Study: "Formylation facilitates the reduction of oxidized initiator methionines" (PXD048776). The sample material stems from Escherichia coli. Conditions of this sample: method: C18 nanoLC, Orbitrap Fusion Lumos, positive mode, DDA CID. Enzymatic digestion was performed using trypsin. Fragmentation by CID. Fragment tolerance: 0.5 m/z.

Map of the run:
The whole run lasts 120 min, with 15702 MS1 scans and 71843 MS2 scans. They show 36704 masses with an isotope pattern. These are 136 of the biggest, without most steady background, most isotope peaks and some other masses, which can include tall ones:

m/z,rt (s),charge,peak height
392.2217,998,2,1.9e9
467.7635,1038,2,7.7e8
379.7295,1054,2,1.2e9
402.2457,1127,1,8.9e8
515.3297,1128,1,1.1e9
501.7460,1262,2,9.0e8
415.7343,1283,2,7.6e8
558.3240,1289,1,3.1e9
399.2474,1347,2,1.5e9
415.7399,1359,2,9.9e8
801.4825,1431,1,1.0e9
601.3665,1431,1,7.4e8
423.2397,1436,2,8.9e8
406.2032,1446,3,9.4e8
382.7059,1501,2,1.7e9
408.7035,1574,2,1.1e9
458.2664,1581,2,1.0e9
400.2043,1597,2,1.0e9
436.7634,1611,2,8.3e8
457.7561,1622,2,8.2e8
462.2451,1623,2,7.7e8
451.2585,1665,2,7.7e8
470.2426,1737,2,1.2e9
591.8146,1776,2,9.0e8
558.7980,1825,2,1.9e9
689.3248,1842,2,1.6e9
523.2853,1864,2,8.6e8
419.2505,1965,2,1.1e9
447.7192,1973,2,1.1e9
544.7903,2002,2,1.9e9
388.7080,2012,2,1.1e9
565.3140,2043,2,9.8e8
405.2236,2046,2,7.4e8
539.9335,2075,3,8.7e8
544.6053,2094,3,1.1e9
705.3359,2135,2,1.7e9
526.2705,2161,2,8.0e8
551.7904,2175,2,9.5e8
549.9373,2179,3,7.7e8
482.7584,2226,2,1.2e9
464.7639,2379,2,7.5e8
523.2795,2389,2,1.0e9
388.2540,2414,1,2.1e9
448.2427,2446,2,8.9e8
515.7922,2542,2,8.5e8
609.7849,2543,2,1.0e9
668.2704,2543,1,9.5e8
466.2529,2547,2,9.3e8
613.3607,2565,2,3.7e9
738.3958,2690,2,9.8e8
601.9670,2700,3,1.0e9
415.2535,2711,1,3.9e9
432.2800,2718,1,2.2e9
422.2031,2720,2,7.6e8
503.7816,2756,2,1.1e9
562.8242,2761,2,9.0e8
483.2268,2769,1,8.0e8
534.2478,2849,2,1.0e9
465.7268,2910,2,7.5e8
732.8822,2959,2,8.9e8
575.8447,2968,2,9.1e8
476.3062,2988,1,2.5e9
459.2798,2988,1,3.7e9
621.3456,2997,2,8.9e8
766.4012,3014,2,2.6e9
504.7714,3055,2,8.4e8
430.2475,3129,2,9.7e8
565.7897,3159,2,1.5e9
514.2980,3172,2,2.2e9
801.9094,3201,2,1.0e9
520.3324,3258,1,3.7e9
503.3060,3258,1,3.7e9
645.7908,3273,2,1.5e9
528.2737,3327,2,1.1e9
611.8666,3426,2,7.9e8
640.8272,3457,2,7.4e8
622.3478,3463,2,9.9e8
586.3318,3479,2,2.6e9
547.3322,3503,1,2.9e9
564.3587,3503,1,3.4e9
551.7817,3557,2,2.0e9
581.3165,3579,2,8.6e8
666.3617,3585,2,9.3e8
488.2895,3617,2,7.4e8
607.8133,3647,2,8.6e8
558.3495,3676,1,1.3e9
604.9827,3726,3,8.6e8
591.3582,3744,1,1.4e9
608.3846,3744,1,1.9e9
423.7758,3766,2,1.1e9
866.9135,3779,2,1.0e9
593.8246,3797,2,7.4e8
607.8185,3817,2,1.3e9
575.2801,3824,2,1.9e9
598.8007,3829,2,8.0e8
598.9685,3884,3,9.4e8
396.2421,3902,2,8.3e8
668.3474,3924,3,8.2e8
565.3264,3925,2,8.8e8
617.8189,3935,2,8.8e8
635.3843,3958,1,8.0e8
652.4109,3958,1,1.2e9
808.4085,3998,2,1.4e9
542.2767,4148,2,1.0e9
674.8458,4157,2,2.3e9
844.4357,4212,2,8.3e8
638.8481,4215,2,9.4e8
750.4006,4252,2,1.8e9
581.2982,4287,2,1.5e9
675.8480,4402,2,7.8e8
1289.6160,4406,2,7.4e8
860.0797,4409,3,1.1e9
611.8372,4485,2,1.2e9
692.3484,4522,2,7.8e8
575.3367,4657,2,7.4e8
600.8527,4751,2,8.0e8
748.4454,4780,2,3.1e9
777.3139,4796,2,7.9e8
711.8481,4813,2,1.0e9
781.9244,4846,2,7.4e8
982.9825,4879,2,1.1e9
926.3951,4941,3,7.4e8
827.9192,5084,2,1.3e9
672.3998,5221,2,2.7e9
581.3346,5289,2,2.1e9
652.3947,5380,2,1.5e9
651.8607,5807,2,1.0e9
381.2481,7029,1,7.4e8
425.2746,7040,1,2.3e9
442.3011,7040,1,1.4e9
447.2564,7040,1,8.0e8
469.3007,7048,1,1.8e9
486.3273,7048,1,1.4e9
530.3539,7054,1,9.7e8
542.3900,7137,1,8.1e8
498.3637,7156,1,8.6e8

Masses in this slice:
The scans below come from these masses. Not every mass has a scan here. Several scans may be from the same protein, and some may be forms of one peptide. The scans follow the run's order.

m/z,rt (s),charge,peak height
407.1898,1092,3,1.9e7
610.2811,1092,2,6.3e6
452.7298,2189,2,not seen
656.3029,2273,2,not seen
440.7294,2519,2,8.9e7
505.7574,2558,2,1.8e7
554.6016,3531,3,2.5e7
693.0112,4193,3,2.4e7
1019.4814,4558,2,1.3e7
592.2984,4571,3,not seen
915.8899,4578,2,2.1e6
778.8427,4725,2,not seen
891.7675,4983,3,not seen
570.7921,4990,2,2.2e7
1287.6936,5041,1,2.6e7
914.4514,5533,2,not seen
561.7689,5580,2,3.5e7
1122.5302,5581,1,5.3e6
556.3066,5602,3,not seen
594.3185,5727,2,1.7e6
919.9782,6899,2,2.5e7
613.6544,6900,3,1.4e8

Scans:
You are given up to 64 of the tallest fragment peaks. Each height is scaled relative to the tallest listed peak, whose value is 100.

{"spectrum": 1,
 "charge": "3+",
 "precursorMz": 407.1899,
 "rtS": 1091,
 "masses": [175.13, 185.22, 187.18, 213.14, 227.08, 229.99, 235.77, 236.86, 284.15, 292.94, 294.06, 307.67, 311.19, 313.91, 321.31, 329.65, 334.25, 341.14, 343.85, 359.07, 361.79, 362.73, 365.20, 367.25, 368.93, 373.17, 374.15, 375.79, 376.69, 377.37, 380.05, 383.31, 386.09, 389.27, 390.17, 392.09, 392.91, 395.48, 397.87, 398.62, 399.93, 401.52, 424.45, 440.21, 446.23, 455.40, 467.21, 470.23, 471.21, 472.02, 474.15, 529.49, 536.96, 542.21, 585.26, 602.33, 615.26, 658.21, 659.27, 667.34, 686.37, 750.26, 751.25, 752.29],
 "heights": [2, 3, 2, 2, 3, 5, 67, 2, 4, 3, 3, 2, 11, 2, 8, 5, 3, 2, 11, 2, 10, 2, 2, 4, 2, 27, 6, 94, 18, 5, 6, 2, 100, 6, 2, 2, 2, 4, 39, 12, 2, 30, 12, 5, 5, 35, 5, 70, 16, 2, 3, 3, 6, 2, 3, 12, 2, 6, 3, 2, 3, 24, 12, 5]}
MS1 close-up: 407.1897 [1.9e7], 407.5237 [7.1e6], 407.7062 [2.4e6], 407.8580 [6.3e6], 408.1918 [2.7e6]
Match: M[Oxidation]M[Dioxidation]RPGEPPTR [very likely, 85%]
Peak assignments:
  235.77 y4++
  311.19 b2 or b5++
  373.17 y3
  374.15 y3 isotope
  375.79 b6++
  377.37 y7++
  401.52 precursor-H2O+++
  424.45 b7++
  455.40 y8++
  467.21 b3
  470.23 y4
  471.21 y4 isotope
  536.96 y9++
  750.26 b6
  751.25 b6 isotope

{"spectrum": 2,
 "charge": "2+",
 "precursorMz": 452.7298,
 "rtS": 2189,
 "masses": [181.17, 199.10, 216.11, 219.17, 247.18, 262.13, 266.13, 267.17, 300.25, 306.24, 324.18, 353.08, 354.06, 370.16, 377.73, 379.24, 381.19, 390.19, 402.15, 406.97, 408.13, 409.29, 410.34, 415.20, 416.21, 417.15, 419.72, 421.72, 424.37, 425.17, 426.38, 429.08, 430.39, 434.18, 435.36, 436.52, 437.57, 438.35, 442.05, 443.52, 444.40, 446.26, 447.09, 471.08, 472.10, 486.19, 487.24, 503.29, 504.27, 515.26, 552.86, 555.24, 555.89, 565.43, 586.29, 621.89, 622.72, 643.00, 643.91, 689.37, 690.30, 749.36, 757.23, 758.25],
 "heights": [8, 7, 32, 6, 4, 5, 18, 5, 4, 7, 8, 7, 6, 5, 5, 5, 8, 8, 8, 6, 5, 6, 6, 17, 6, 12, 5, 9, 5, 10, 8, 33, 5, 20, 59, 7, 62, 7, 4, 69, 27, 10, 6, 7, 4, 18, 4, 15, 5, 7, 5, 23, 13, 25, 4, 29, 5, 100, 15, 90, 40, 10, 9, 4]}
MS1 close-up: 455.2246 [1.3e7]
Match: SQWLQDK [near certain, 99%]
Peak assignments:
  199.10 b2-NH3
  216.11 b2
  262.13 y2
  390.19 y3
  402.15 b3
  443.52 precursor-H2O++
  486.19 y4-NH3
  503.29 y4
  504.27 y4 isotope
  515.26 b4
  689.37 y5
  690.30 y5 isotope

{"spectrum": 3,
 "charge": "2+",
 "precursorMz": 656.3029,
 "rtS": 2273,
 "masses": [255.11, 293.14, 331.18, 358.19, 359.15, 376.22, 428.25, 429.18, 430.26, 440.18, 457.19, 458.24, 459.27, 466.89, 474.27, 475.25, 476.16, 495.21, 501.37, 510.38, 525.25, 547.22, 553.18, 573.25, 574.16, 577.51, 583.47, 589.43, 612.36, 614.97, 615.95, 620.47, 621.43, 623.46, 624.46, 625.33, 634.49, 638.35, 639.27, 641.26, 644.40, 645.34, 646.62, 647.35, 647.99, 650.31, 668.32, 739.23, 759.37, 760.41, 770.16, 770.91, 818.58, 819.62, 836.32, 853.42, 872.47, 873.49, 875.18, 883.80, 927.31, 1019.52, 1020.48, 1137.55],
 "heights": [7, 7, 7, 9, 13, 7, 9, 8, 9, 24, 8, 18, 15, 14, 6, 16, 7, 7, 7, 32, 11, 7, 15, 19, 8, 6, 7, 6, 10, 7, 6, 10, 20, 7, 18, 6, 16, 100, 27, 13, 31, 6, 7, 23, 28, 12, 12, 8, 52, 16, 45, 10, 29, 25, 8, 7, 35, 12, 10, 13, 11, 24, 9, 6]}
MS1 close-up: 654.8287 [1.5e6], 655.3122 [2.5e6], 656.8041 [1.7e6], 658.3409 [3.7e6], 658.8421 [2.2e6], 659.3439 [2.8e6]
Match: YEM[Oxidation]IDANGNLR [near certain, 99%]
Peak assignments:
  293.14 b2
  440.18 b3
  459.27 y4
  501.37 y9-H2O++
  510.38 y9++
  525.25 a4
  553.18 b4
  573.25 y5
  574.16 y5 isotope
  644.40 y6
  645.34 y6 isotope
  647.35 precursor-H2O++
  650.31 b5-H2O
  668.32 b5
  739.23 b6
  759.37 y7
  760.41 y7 isotope
  836.32 b7-NH3
  853.42 b7
  872.47 y8
  873.49 y8 isotope
  1019.52 y9
  1020.48 y9 isotope
  1137.55 b10

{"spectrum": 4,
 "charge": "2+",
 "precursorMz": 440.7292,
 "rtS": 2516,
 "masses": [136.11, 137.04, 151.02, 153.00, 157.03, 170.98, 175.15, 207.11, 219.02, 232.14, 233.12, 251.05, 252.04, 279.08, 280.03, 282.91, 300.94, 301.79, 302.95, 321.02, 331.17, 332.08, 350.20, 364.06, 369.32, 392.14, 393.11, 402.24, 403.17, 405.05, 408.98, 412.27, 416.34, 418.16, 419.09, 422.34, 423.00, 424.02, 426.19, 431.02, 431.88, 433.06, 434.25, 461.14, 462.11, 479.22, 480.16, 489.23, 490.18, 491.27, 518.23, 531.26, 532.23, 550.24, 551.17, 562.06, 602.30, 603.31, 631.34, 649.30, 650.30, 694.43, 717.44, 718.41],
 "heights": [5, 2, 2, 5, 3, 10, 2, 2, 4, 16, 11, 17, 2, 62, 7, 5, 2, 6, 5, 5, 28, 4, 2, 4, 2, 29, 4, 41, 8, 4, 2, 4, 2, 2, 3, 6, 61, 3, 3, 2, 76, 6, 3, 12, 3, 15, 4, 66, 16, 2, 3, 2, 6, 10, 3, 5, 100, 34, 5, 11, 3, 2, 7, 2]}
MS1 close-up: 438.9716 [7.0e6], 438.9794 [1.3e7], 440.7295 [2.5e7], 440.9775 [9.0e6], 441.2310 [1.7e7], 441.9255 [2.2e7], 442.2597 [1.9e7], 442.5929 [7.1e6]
Match: YDLSAVGR [near certain, 99%]
Peak assignments:
  175.15 y1
  232.14 y2
  251.05 a2
  279.08 b2
  331.17 y3
  392.14 b3
  393.11 b3 isotope
  402.24 y4
  403.17 y4 isotope
  431.88 precursor-H2O++
  461.14 b4-H2O
  462.11 b4-H2O isotope
  479.22 b4
  480.16 b4 isotope
  489.23 y5
  490.18 y5 isotope
  532.23 b5-H2O
  550.24 b5
  551.17 b5 isotope
  602.30 y6
  603.31 y6 isotope
  631.34 b6-H2O
  649.30 b6
  650.30 b6 isotope
  717.44 y7
  718.41 y7 isotope

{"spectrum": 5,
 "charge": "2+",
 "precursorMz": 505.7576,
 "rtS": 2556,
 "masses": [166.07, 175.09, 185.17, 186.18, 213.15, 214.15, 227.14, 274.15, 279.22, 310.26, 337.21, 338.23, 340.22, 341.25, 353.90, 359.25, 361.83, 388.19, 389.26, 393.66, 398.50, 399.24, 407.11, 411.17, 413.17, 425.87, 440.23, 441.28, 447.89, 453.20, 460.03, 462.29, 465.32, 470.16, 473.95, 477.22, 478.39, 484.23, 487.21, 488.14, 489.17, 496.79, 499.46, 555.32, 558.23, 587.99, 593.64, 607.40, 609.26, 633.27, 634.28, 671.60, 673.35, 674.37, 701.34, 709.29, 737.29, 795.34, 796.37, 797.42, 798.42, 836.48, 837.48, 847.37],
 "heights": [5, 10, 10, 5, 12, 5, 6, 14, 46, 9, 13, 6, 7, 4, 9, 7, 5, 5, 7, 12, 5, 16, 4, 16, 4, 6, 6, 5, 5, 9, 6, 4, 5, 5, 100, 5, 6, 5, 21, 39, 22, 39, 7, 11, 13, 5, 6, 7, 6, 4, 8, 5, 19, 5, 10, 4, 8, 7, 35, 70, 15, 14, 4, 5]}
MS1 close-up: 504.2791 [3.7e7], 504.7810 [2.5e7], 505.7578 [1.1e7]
Match: [Gln->pyro-Glu]-QLIDM[Oxidation]HVR [near certain, 99%]
Peak assignments:
  175.09 y1
  274.15 y2
  310.26 a3
  337.21 y5++
  393.66 y6++
  411.17 y3
  453.20 b4
  496.79 precursor-H2O++
  558.23 y4
  673.35 y5
  674.37 y5 isotope
  709.29 a6
  737.29 b6
  836.48 b7
  837.48 b7 isotope

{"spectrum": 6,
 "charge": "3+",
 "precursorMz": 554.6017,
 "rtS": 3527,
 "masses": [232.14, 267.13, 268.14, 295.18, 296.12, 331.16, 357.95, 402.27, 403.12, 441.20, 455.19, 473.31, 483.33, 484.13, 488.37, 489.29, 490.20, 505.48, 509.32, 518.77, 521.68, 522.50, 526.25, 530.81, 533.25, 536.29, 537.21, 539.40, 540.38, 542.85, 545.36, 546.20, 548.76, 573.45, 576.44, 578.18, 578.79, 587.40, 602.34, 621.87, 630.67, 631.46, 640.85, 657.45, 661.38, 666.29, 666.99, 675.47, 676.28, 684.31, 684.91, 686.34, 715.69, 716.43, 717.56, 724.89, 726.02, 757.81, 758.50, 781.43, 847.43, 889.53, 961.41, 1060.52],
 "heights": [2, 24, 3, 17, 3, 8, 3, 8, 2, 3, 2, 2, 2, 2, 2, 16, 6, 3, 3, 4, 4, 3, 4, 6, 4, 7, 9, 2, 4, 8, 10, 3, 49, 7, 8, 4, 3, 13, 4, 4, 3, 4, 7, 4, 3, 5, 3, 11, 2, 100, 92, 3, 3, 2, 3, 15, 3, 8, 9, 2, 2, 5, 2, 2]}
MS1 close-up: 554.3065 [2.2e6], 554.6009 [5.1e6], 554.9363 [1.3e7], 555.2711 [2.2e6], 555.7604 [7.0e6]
Against scan 4, this peptide measures about 781.34 Da heavier. Recurring here: scan 4's y2, y3, y4, y5 and y6. Shifted by that mass: scan 4's b2 to 1060.52 (b8 here).
Match: FFSEDRYDLSAVGR [near certain, 99%]
Peak assignments:
  232.14 y2
  267.13 a2
  295.18 b2
  331.16 y3
  402.27 y4
  403.12 y4 isotope
  473.31 b7++
  489.29 y5
  490.20 y5 isotope
  518.77 y9++
  530.81 b8++
  548.76 precursor-H2O+++
  576.44 y10++
  587.40 b9++
  602.34 y6
  640.85 y11++
  666.29 b11++
  675.47 y12-H2O++
  684.31 y12++
  757.81 y13++
  1060.52 b8

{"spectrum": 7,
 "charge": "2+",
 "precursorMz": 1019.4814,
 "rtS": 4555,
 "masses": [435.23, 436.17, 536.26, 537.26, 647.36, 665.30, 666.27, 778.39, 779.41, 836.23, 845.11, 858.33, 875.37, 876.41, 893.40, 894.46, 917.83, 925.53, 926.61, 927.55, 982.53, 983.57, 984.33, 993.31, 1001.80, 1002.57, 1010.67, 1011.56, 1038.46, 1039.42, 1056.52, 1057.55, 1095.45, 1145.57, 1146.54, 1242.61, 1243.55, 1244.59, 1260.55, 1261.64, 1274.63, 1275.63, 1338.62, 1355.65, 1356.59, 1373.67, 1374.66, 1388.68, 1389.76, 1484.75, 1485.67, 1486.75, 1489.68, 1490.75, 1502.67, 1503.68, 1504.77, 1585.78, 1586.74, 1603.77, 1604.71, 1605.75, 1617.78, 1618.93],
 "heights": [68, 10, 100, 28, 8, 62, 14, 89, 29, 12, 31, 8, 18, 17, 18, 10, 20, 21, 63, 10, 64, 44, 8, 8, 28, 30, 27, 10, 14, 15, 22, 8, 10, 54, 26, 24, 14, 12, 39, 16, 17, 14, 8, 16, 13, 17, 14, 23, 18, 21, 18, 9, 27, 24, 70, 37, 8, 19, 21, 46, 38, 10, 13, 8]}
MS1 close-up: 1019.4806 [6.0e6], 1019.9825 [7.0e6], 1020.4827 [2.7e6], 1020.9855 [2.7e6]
Match: SVYAQTNEYGFLETPYR [near certain, 99%]
Peak assignments:
  435.23 y3
  436.17 y3 isotope
  536.26 y4
  537.26 y4 isotope
  647.36 y5-H2O
  665.30 y5
  666.27 y5 isotope
  778.39 y6
  779.41 y6 isotope
  845.11 y14++
  875.37 b8-H2O
  893.40 b8
  894.46 b8 isotope
  925.53 y7
  926.61 y15++
  982.53 y8
  983.57 y8 isotope
  1010.67 precursor-H2O++
  1038.46 b9-H2O
  1039.42 b9-NH3
  1056.52 b9
  1057.55 b9 isotope
  1095.45 b10-H2O
  1145.57 y9
  1146.54 y9 isotope
  1242.61 b11-H2O
  1260.55 b11
  1261.64 b11 isotope
  1274.63 y10
  1275.63 y10 isotope
  1355.65 b12-H2O
  1373.67 b12
  1374.66 b12 isotope
  1388.68 y11
  1389.76 y11 isotope
  1484.75 b13-H2O
  1489.68 y12
  1490.75 y12 isotope
  1502.67 b13
  1503.68 b13 isotope
  1585.78 b14-H2O
  1586.74 b14-NH3
  1603.77 b14
  1604.71 b14 isotope
  1617.78 y13
  1618.93 y13 isotope

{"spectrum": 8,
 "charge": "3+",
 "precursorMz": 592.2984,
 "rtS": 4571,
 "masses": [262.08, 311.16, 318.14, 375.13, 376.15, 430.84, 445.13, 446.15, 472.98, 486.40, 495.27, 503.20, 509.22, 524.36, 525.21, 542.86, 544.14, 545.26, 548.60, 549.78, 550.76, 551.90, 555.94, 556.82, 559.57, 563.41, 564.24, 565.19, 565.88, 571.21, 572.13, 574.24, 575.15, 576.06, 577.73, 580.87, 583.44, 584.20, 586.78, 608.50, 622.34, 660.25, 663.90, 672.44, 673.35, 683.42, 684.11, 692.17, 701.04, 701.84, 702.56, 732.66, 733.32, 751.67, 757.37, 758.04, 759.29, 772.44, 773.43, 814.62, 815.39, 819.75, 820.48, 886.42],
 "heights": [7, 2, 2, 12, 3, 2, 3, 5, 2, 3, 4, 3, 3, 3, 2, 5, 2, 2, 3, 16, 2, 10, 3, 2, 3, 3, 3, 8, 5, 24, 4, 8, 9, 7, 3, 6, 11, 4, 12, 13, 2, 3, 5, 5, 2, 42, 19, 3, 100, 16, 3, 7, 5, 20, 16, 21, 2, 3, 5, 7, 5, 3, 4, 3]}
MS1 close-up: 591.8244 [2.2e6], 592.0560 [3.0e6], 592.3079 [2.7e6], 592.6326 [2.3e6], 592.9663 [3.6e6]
Match: M[Oxidation]NIGQILETHLGM[Dioxidation]AAK [very likely, 85%]
Peak assignments:
  262.08 b2
  375.13 b3
  376.15 b3 isotope
  509.22 y5
  551.90 y10++
  608.50 y11++
  622.34 y6
  701.04 y13++
  757.37 y14++
  759.29 y7

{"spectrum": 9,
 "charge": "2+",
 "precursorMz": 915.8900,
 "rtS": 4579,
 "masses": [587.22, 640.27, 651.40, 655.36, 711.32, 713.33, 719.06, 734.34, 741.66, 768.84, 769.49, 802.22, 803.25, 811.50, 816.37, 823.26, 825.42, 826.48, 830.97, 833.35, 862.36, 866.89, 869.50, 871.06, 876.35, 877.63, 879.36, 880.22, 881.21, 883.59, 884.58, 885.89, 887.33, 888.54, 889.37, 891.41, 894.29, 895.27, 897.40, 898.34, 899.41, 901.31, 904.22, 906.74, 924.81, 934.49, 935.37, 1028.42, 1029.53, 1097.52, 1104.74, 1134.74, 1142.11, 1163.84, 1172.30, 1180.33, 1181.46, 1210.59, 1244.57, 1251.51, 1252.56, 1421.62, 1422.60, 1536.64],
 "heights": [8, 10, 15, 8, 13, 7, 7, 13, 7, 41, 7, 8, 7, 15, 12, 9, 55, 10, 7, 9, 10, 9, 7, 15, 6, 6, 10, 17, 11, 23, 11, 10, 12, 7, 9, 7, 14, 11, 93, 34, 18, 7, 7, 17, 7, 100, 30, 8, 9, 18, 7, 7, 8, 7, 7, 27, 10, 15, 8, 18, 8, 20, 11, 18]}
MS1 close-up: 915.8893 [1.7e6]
Match: VNEDEM[Oxidation]YPGEAGIDIY [very likely, 90%]
Peak assignments:
  587.22 b5
  651.40 y6
  734.34 b6
  869.50 a7
  879.36 b7-H2O
  897.40 b7
  898.34 b7 isotope
  934.49 y9
  935.37 y9 isotope
  1097.52 y10
  1180.33 b10
  1181.46 b10 isotope
  1244.57 y11
  1251.51 b11
  1252.56 b11 isotope
  1421.62 b13
  1422.60 b13 isotope
  1536.64 b14

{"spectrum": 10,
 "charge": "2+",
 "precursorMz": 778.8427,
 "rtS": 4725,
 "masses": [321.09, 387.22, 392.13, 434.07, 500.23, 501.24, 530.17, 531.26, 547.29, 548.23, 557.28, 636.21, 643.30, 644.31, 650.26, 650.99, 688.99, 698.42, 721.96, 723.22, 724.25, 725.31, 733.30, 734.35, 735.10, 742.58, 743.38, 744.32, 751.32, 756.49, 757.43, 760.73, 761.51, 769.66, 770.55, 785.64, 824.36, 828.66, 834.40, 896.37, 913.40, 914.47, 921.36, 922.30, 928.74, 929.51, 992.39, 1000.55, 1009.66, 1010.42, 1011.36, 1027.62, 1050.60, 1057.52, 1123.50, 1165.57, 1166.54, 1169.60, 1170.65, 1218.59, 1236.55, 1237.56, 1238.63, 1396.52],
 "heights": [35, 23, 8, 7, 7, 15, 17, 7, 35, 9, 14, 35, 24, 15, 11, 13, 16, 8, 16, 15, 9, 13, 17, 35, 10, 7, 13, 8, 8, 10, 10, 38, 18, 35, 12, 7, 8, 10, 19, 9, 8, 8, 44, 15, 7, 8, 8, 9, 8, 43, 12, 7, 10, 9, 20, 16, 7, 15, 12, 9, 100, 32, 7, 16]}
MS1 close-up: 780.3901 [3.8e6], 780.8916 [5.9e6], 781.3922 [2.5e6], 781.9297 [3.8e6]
Match: DYIDESTGELIC[Carbamidomethyl]AA [near certain, 99%]
Peak assignments:
  321.09 y3
  392.13 b3
  434.07 y4
  547.29 y5
  548.23 y5 isotope
  636.21 b5
  723.22 b6
  724.25 b6 isotope
  733.30 y7
  769.66 precursor-H2O++
  824.36 b7
  834.40 y8
  921.36 y9
  922.30 y9 isotope
  992.39 b9-H2O
  1010.42 b9
  1011.36 b9 isotope
  1050.60 y10
  1123.50 b10
  1165.57 y11
  1166.54 y11 isotope
  1218.59 b11-H2O
  1236.55 b11
  1237.56 b11 isotope
  1396.52 b12

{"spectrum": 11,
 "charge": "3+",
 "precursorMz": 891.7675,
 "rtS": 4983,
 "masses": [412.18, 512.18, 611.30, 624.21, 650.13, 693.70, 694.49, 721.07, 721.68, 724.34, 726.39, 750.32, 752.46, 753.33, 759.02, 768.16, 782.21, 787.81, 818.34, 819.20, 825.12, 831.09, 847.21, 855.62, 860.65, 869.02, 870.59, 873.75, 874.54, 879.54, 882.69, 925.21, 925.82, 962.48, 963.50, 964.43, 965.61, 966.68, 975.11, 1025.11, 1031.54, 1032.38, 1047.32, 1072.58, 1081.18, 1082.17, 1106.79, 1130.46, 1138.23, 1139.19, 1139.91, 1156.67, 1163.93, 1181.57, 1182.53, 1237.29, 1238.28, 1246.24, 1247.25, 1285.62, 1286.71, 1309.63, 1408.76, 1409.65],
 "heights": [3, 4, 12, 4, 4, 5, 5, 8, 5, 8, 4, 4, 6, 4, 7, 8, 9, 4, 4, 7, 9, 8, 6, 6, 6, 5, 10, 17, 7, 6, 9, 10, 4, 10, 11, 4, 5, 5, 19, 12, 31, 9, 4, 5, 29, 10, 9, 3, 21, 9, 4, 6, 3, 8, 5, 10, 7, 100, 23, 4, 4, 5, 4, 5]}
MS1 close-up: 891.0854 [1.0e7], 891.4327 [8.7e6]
Match: ASNSTYKPLPQ[Deamidated]AGAFGEEVIVNSEY isolated at M+1 [likely, 70%]; ASN[Deamidated]STYKPLPQAGAFGEEVIVNSEY isolated at M+1 [long shot, 20%]
Peak assignments for the leading candidate:
  512.18 y4
  611.30 y5
  624.21 b6
  694.49 b14++
  724.34 y6
  752.46 b7
  925.21 b18++
  962.48 b9
  975.11 b19++
  1025.11 y19++
  1031.54 b20++
  1081.18 b21++
  1106.79 y20++
  1138.23 b22++
  1181.57 b23++
  1237.29 b24-H2O++
  1246.24 b24++
  1285.62 y11
  1286.71 y11 isotope

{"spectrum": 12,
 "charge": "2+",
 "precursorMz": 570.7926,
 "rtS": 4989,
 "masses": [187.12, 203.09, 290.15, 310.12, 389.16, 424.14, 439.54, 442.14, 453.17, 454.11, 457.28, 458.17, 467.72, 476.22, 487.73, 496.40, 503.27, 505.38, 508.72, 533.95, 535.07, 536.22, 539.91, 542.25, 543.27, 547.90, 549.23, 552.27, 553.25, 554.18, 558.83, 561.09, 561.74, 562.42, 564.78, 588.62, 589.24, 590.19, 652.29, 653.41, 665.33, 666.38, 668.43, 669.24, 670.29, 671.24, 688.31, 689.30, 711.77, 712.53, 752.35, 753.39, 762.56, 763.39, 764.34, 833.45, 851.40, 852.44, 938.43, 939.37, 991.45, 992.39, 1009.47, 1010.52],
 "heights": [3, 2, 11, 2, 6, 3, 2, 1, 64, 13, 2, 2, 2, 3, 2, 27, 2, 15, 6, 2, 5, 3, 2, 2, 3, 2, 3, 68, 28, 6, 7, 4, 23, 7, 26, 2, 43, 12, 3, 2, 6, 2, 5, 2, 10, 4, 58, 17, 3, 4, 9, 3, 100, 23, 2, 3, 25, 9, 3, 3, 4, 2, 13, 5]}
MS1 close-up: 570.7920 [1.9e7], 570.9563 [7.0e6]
Match: STAESIVYSAL [near certain, 99%]
Peak assignments:
  203.09 y2
  290.15 y3
  389.16 b4
  453.17 y4
  454.11 y4 isotope
  458.17 b5-H2O
  476.22 b5
  552.27 y5
  553.25 y5 isotope
  561.74 precursor-H2O++
  589.24 b6
  590.19 b6 isotope
  665.33 y6
  666.38 y6 isotope
  670.29 b7-H2O
  671.24 b7-H2O isotope
  688.31 b7
  689.30 b7 isotope
  752.35 y7
  753.39 y7 isotope
  833.45 b8-H2O
  851.40 b8
  852.44 b8 isotope
  938.43 b9
  991.45 b10-H2O
  992.39 b10-H2O isotope
  1009.47 b10
  1010.52 b10 isotope

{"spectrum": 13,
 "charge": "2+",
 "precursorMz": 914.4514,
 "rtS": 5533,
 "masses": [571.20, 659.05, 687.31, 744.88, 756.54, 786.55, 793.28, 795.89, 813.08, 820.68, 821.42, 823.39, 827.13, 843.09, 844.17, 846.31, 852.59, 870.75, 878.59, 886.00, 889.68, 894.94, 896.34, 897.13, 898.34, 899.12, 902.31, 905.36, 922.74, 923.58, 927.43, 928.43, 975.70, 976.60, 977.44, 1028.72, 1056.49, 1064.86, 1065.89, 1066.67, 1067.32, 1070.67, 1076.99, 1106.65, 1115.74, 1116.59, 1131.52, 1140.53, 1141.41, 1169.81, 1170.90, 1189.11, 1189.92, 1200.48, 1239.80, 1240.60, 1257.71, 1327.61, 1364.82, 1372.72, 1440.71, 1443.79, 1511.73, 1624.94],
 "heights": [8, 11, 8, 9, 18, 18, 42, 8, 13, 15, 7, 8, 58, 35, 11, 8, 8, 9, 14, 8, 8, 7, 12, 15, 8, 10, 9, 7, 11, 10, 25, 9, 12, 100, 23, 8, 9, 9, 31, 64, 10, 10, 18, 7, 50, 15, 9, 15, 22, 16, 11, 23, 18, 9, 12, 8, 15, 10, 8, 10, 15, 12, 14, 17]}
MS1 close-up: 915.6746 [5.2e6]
Match: GDVLADGPSTDLGELALGQ [very likely, 90%]
Peak assignments:
  571.20 b6
  687.31 y7
  905.36 precursor-H2O++
  1028.72 b11
  1141.41 b12
  1200.48 y12
  1257.71 y13
  1327.61 b14
  1372.72 y14
  1440.71 b15
  1443.79 y15
  1511.73 b16
  1624.94 b17

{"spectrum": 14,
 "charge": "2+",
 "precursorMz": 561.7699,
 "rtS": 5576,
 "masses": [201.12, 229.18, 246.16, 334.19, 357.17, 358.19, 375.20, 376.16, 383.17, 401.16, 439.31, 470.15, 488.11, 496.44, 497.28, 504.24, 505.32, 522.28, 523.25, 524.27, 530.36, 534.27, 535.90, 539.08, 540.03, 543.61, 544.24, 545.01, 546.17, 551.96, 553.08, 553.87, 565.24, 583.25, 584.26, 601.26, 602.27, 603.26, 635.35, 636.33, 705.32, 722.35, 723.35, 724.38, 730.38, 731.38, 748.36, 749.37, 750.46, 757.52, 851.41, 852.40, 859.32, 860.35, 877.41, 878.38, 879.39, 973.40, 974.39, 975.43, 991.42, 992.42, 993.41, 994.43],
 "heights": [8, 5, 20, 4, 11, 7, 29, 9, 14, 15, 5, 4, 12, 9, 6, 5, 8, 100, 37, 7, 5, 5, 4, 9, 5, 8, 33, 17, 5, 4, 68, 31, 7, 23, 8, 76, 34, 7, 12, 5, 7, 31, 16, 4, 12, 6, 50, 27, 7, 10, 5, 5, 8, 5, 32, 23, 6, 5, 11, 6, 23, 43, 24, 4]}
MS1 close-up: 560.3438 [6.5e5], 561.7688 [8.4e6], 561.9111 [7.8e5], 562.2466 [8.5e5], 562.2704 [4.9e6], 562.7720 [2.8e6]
Match: EAAESLFENL [near certain, 99%]
Peak assignments:
  201.12 b2
  229.18 y2-NH3
  246.16 y2
  357.17 y3-H2O
  375.20 y3
  376.16 y3 isotope
  383.17 b4-H2O
  401.16 b4
  470.15 b5-H2O
  488.11 b5
  504.24 y4-H2O
  505.32 y4-NH3
  522.28 y4
  523.25 y4 isotope
  553.08 precursor-H2O++
  583.25 b6-H2O
  584.26 b6-H2O isotope
  601.26 b6
  602.27 b6 isotope
  635.35 y5
  636.33 y5 isotope
  705.32 y6-NH3
  722.35 y6
  723.35 y6 isotope
  730.38 b7-H2O
  731.38 b7-H2O isotope
  748.36 b7
  749.37 b7 isotope
  851.41 y7
  859.32 b8-H2O
  860.35 b8-H2O isotope
  877.41 b8
  878.38 b8 isotope
  973.40 b9-H2O
  974.39 b9-NH3
  991.42 b9

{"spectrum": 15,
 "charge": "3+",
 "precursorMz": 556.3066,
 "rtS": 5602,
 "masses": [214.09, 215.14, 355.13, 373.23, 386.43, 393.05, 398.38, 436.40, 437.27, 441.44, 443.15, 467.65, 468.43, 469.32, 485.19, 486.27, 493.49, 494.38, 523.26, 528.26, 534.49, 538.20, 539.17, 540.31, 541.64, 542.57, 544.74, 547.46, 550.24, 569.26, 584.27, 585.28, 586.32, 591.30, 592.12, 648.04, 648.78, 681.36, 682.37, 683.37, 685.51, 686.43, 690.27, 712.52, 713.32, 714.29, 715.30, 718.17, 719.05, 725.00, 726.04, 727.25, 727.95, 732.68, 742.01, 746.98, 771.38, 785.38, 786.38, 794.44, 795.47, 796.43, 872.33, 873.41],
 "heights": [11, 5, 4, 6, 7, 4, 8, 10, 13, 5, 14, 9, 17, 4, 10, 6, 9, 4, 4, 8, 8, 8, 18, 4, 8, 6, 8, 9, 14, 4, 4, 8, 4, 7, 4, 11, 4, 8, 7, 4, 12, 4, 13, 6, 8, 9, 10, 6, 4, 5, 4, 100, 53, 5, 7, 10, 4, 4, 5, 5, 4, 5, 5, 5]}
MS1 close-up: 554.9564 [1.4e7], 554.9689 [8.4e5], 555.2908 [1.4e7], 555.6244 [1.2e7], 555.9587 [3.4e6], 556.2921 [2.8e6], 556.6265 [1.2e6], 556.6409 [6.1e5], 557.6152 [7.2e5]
Match: ALLPDATDVWVIEPK [near certain, 99%]
Peak assignments:
  373.23 y3
  493.49 y8++
  585.28 y5
  648.04 b12++
  685.51 y12++
  742.01 y13++
  771.38 y6

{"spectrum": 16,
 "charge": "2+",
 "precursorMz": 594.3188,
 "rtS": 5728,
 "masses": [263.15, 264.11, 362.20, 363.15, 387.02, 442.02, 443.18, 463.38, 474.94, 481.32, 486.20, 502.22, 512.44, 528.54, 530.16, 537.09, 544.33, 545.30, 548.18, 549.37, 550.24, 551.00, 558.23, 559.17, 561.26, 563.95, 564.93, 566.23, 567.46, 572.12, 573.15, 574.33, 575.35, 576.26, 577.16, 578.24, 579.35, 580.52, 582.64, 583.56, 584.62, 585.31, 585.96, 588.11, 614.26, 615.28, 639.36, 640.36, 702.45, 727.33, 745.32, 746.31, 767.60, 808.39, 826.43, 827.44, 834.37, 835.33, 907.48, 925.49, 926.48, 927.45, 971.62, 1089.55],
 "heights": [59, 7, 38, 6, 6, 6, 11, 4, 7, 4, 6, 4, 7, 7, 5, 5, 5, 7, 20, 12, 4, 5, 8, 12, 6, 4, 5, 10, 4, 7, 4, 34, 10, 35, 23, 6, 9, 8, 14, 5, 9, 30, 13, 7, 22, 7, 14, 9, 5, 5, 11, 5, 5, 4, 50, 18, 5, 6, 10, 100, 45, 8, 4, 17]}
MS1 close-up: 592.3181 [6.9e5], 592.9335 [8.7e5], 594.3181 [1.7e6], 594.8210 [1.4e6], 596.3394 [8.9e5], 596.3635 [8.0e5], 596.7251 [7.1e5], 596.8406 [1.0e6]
Match: DTPATQLVVPF [near certain, 99%]
Peak assignments:
  263.15 y2
  362.20 y3
  363.15 y3 isotope
  443.18 y4-H2O
  486.20 b5
  574.33 y5
  575.35 y5 isotope
  585.31 precursor-H2O++
  614.26 b6
  615.28 b6 isotope
  702.45 y6
  727.33 b7
  808.39 b8-H2O
  826.43 b8
  827.44 b8 isotope
  907.48 b9-H2O
  925.49 b9
  926.48 b9 isotope
  971.62 y9

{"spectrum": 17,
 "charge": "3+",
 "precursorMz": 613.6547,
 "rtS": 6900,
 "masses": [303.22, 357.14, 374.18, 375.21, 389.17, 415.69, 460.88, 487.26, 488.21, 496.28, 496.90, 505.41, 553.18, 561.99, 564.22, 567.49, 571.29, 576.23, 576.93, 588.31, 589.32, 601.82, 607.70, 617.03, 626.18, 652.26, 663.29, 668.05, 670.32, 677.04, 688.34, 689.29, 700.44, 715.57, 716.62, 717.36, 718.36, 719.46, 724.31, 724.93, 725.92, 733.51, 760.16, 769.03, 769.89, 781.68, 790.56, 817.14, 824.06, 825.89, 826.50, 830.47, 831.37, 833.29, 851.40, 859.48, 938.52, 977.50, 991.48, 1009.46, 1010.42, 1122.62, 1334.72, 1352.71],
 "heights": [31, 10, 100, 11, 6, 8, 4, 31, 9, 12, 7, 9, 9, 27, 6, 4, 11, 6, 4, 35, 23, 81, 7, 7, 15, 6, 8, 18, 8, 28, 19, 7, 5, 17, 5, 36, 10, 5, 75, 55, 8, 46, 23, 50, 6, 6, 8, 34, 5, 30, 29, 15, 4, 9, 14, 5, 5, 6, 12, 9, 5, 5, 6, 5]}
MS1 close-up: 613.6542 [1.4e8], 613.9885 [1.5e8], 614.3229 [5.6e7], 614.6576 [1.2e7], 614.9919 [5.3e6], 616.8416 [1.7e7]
Relative to scan 12, this peptide measures about 698.37 Da heavier. Shared peaks include that scan's b4, b7, b8, b9 and b10.
Match: STAESIVYSALETLAQR [near certain, 99%]
Peak assignments:
  303.22 y2
  357.14 y3-NH3
  374.18 y3
  375.21 y3 isotope
  389.17 b4
  415.69 y7++
  460.88 b9-H2O++
  487.26 y4
  488.21 y4 isotope
  496.28 b10-H2O++
  505.41 b10++
  561.99 b11++
  571.29 b6-H2O or y5-NH3
  576.23 y10++
  588.31 y5
  607.70 precursor-H2O+++
  626.18 y11++ or b12++
  668.05 b13-H2O++
  670.32 b7-H2O
  677.04 b13++
  688.34 b7
  689.29 b7 isotope
  700.44 y6-NH3
  717.36 y6
  718.36 y6 isotope
  724.31 b14-H2O++
  733.51 b14++
  760.16 b15-H2O++
  769.03 b15++
  790.56 y14++
  824.06 b16-H2O++
  825.89 y15++
  830.47 y7
  831.37 y7 isotope
  851.40 b8
  938.52 b9
  991.48 b10-H2O
  1009.46 b10
  1010.42 b10 isotope
  1122.62 b11
  1334.72 b13-H2O
  1352.71 b13

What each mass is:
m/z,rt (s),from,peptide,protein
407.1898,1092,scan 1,M[Oxidation]M[Dioxidation]RPGEPPTR,rpoB
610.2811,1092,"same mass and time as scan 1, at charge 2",M[Oxidation]M[Dioxidation]RPGEPPTR,rpoB
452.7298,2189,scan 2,SQWLQDK,aphA
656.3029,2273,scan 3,YEM[Oxidation]IDANGNLR,glgB
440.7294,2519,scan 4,YDLSAVGR,rpoB
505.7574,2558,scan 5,[Gln->pyro-Glu]-QLIDM[Oxidation]HVR,aphA
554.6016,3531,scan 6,FFSEDRYDLSAVGR,rpoB
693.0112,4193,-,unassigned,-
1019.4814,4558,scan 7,SVYAQTNEYGFLETPYR,rpoB
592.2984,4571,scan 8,M[Oxidation]NIGQILETHLGM[Dioxidation]AAK,rpoB
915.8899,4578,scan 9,VNEDEM[Oxidation]YPGEAGIDIY,rpoB
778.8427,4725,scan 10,DYIDESTGELIC[Carbamidomethyl]AA,rpoB
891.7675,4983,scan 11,ASNSTYKPLPQ[Deamidated]AGAFGEEVIVNSEY isolated at M+1 (uncertain),aphA
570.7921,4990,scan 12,STAESIVYSAL,rpsG
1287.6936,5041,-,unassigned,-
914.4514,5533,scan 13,GDVLADGPSTDLGELALGQ,rpoB
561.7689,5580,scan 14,EAAESLFENL,rpoB
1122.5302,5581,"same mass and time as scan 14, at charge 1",EAAESLFENL,rpoB
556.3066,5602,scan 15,ALLPDATDVWVIEPK,glgB
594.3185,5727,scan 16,DTPATQLVVPF,mraY
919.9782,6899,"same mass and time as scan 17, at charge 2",STAESIVYSALETLAQR,rpsG
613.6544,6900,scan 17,STAESIVYSALETLAQR,rpsG

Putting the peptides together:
- Scans 1, 4, 6, 7, 8, 9, 10, 13 and 14: 9 peptides of DNA-directed RNA polymerase subunit beta (rpoB, P0A8V4). These scans cover residues 300-313, 369-402, 576-592, 736-751, 780-798 and 1107-1122 of its 1342 residues.
- Scans 2, 5 and 11: 3 peptides of Class B acid phosphatase (aphA, P0AE22). These scans cover residues 121-128, 178-184 and 213-237 of its 237 residues.
- Scans 3 and 15: 2 peptides of 1,4-alpha-glucan branching enzyme GlgB (glgB, Q8X6X6). These scans cover residues 38-52 and 190-200 of its 728 residues.
- Scans 12 and 17: 2 peptides of Small ribosomal subunit protein uS7 (rpsG, P02359). These scans cover residues 37-53 of its 179 residues.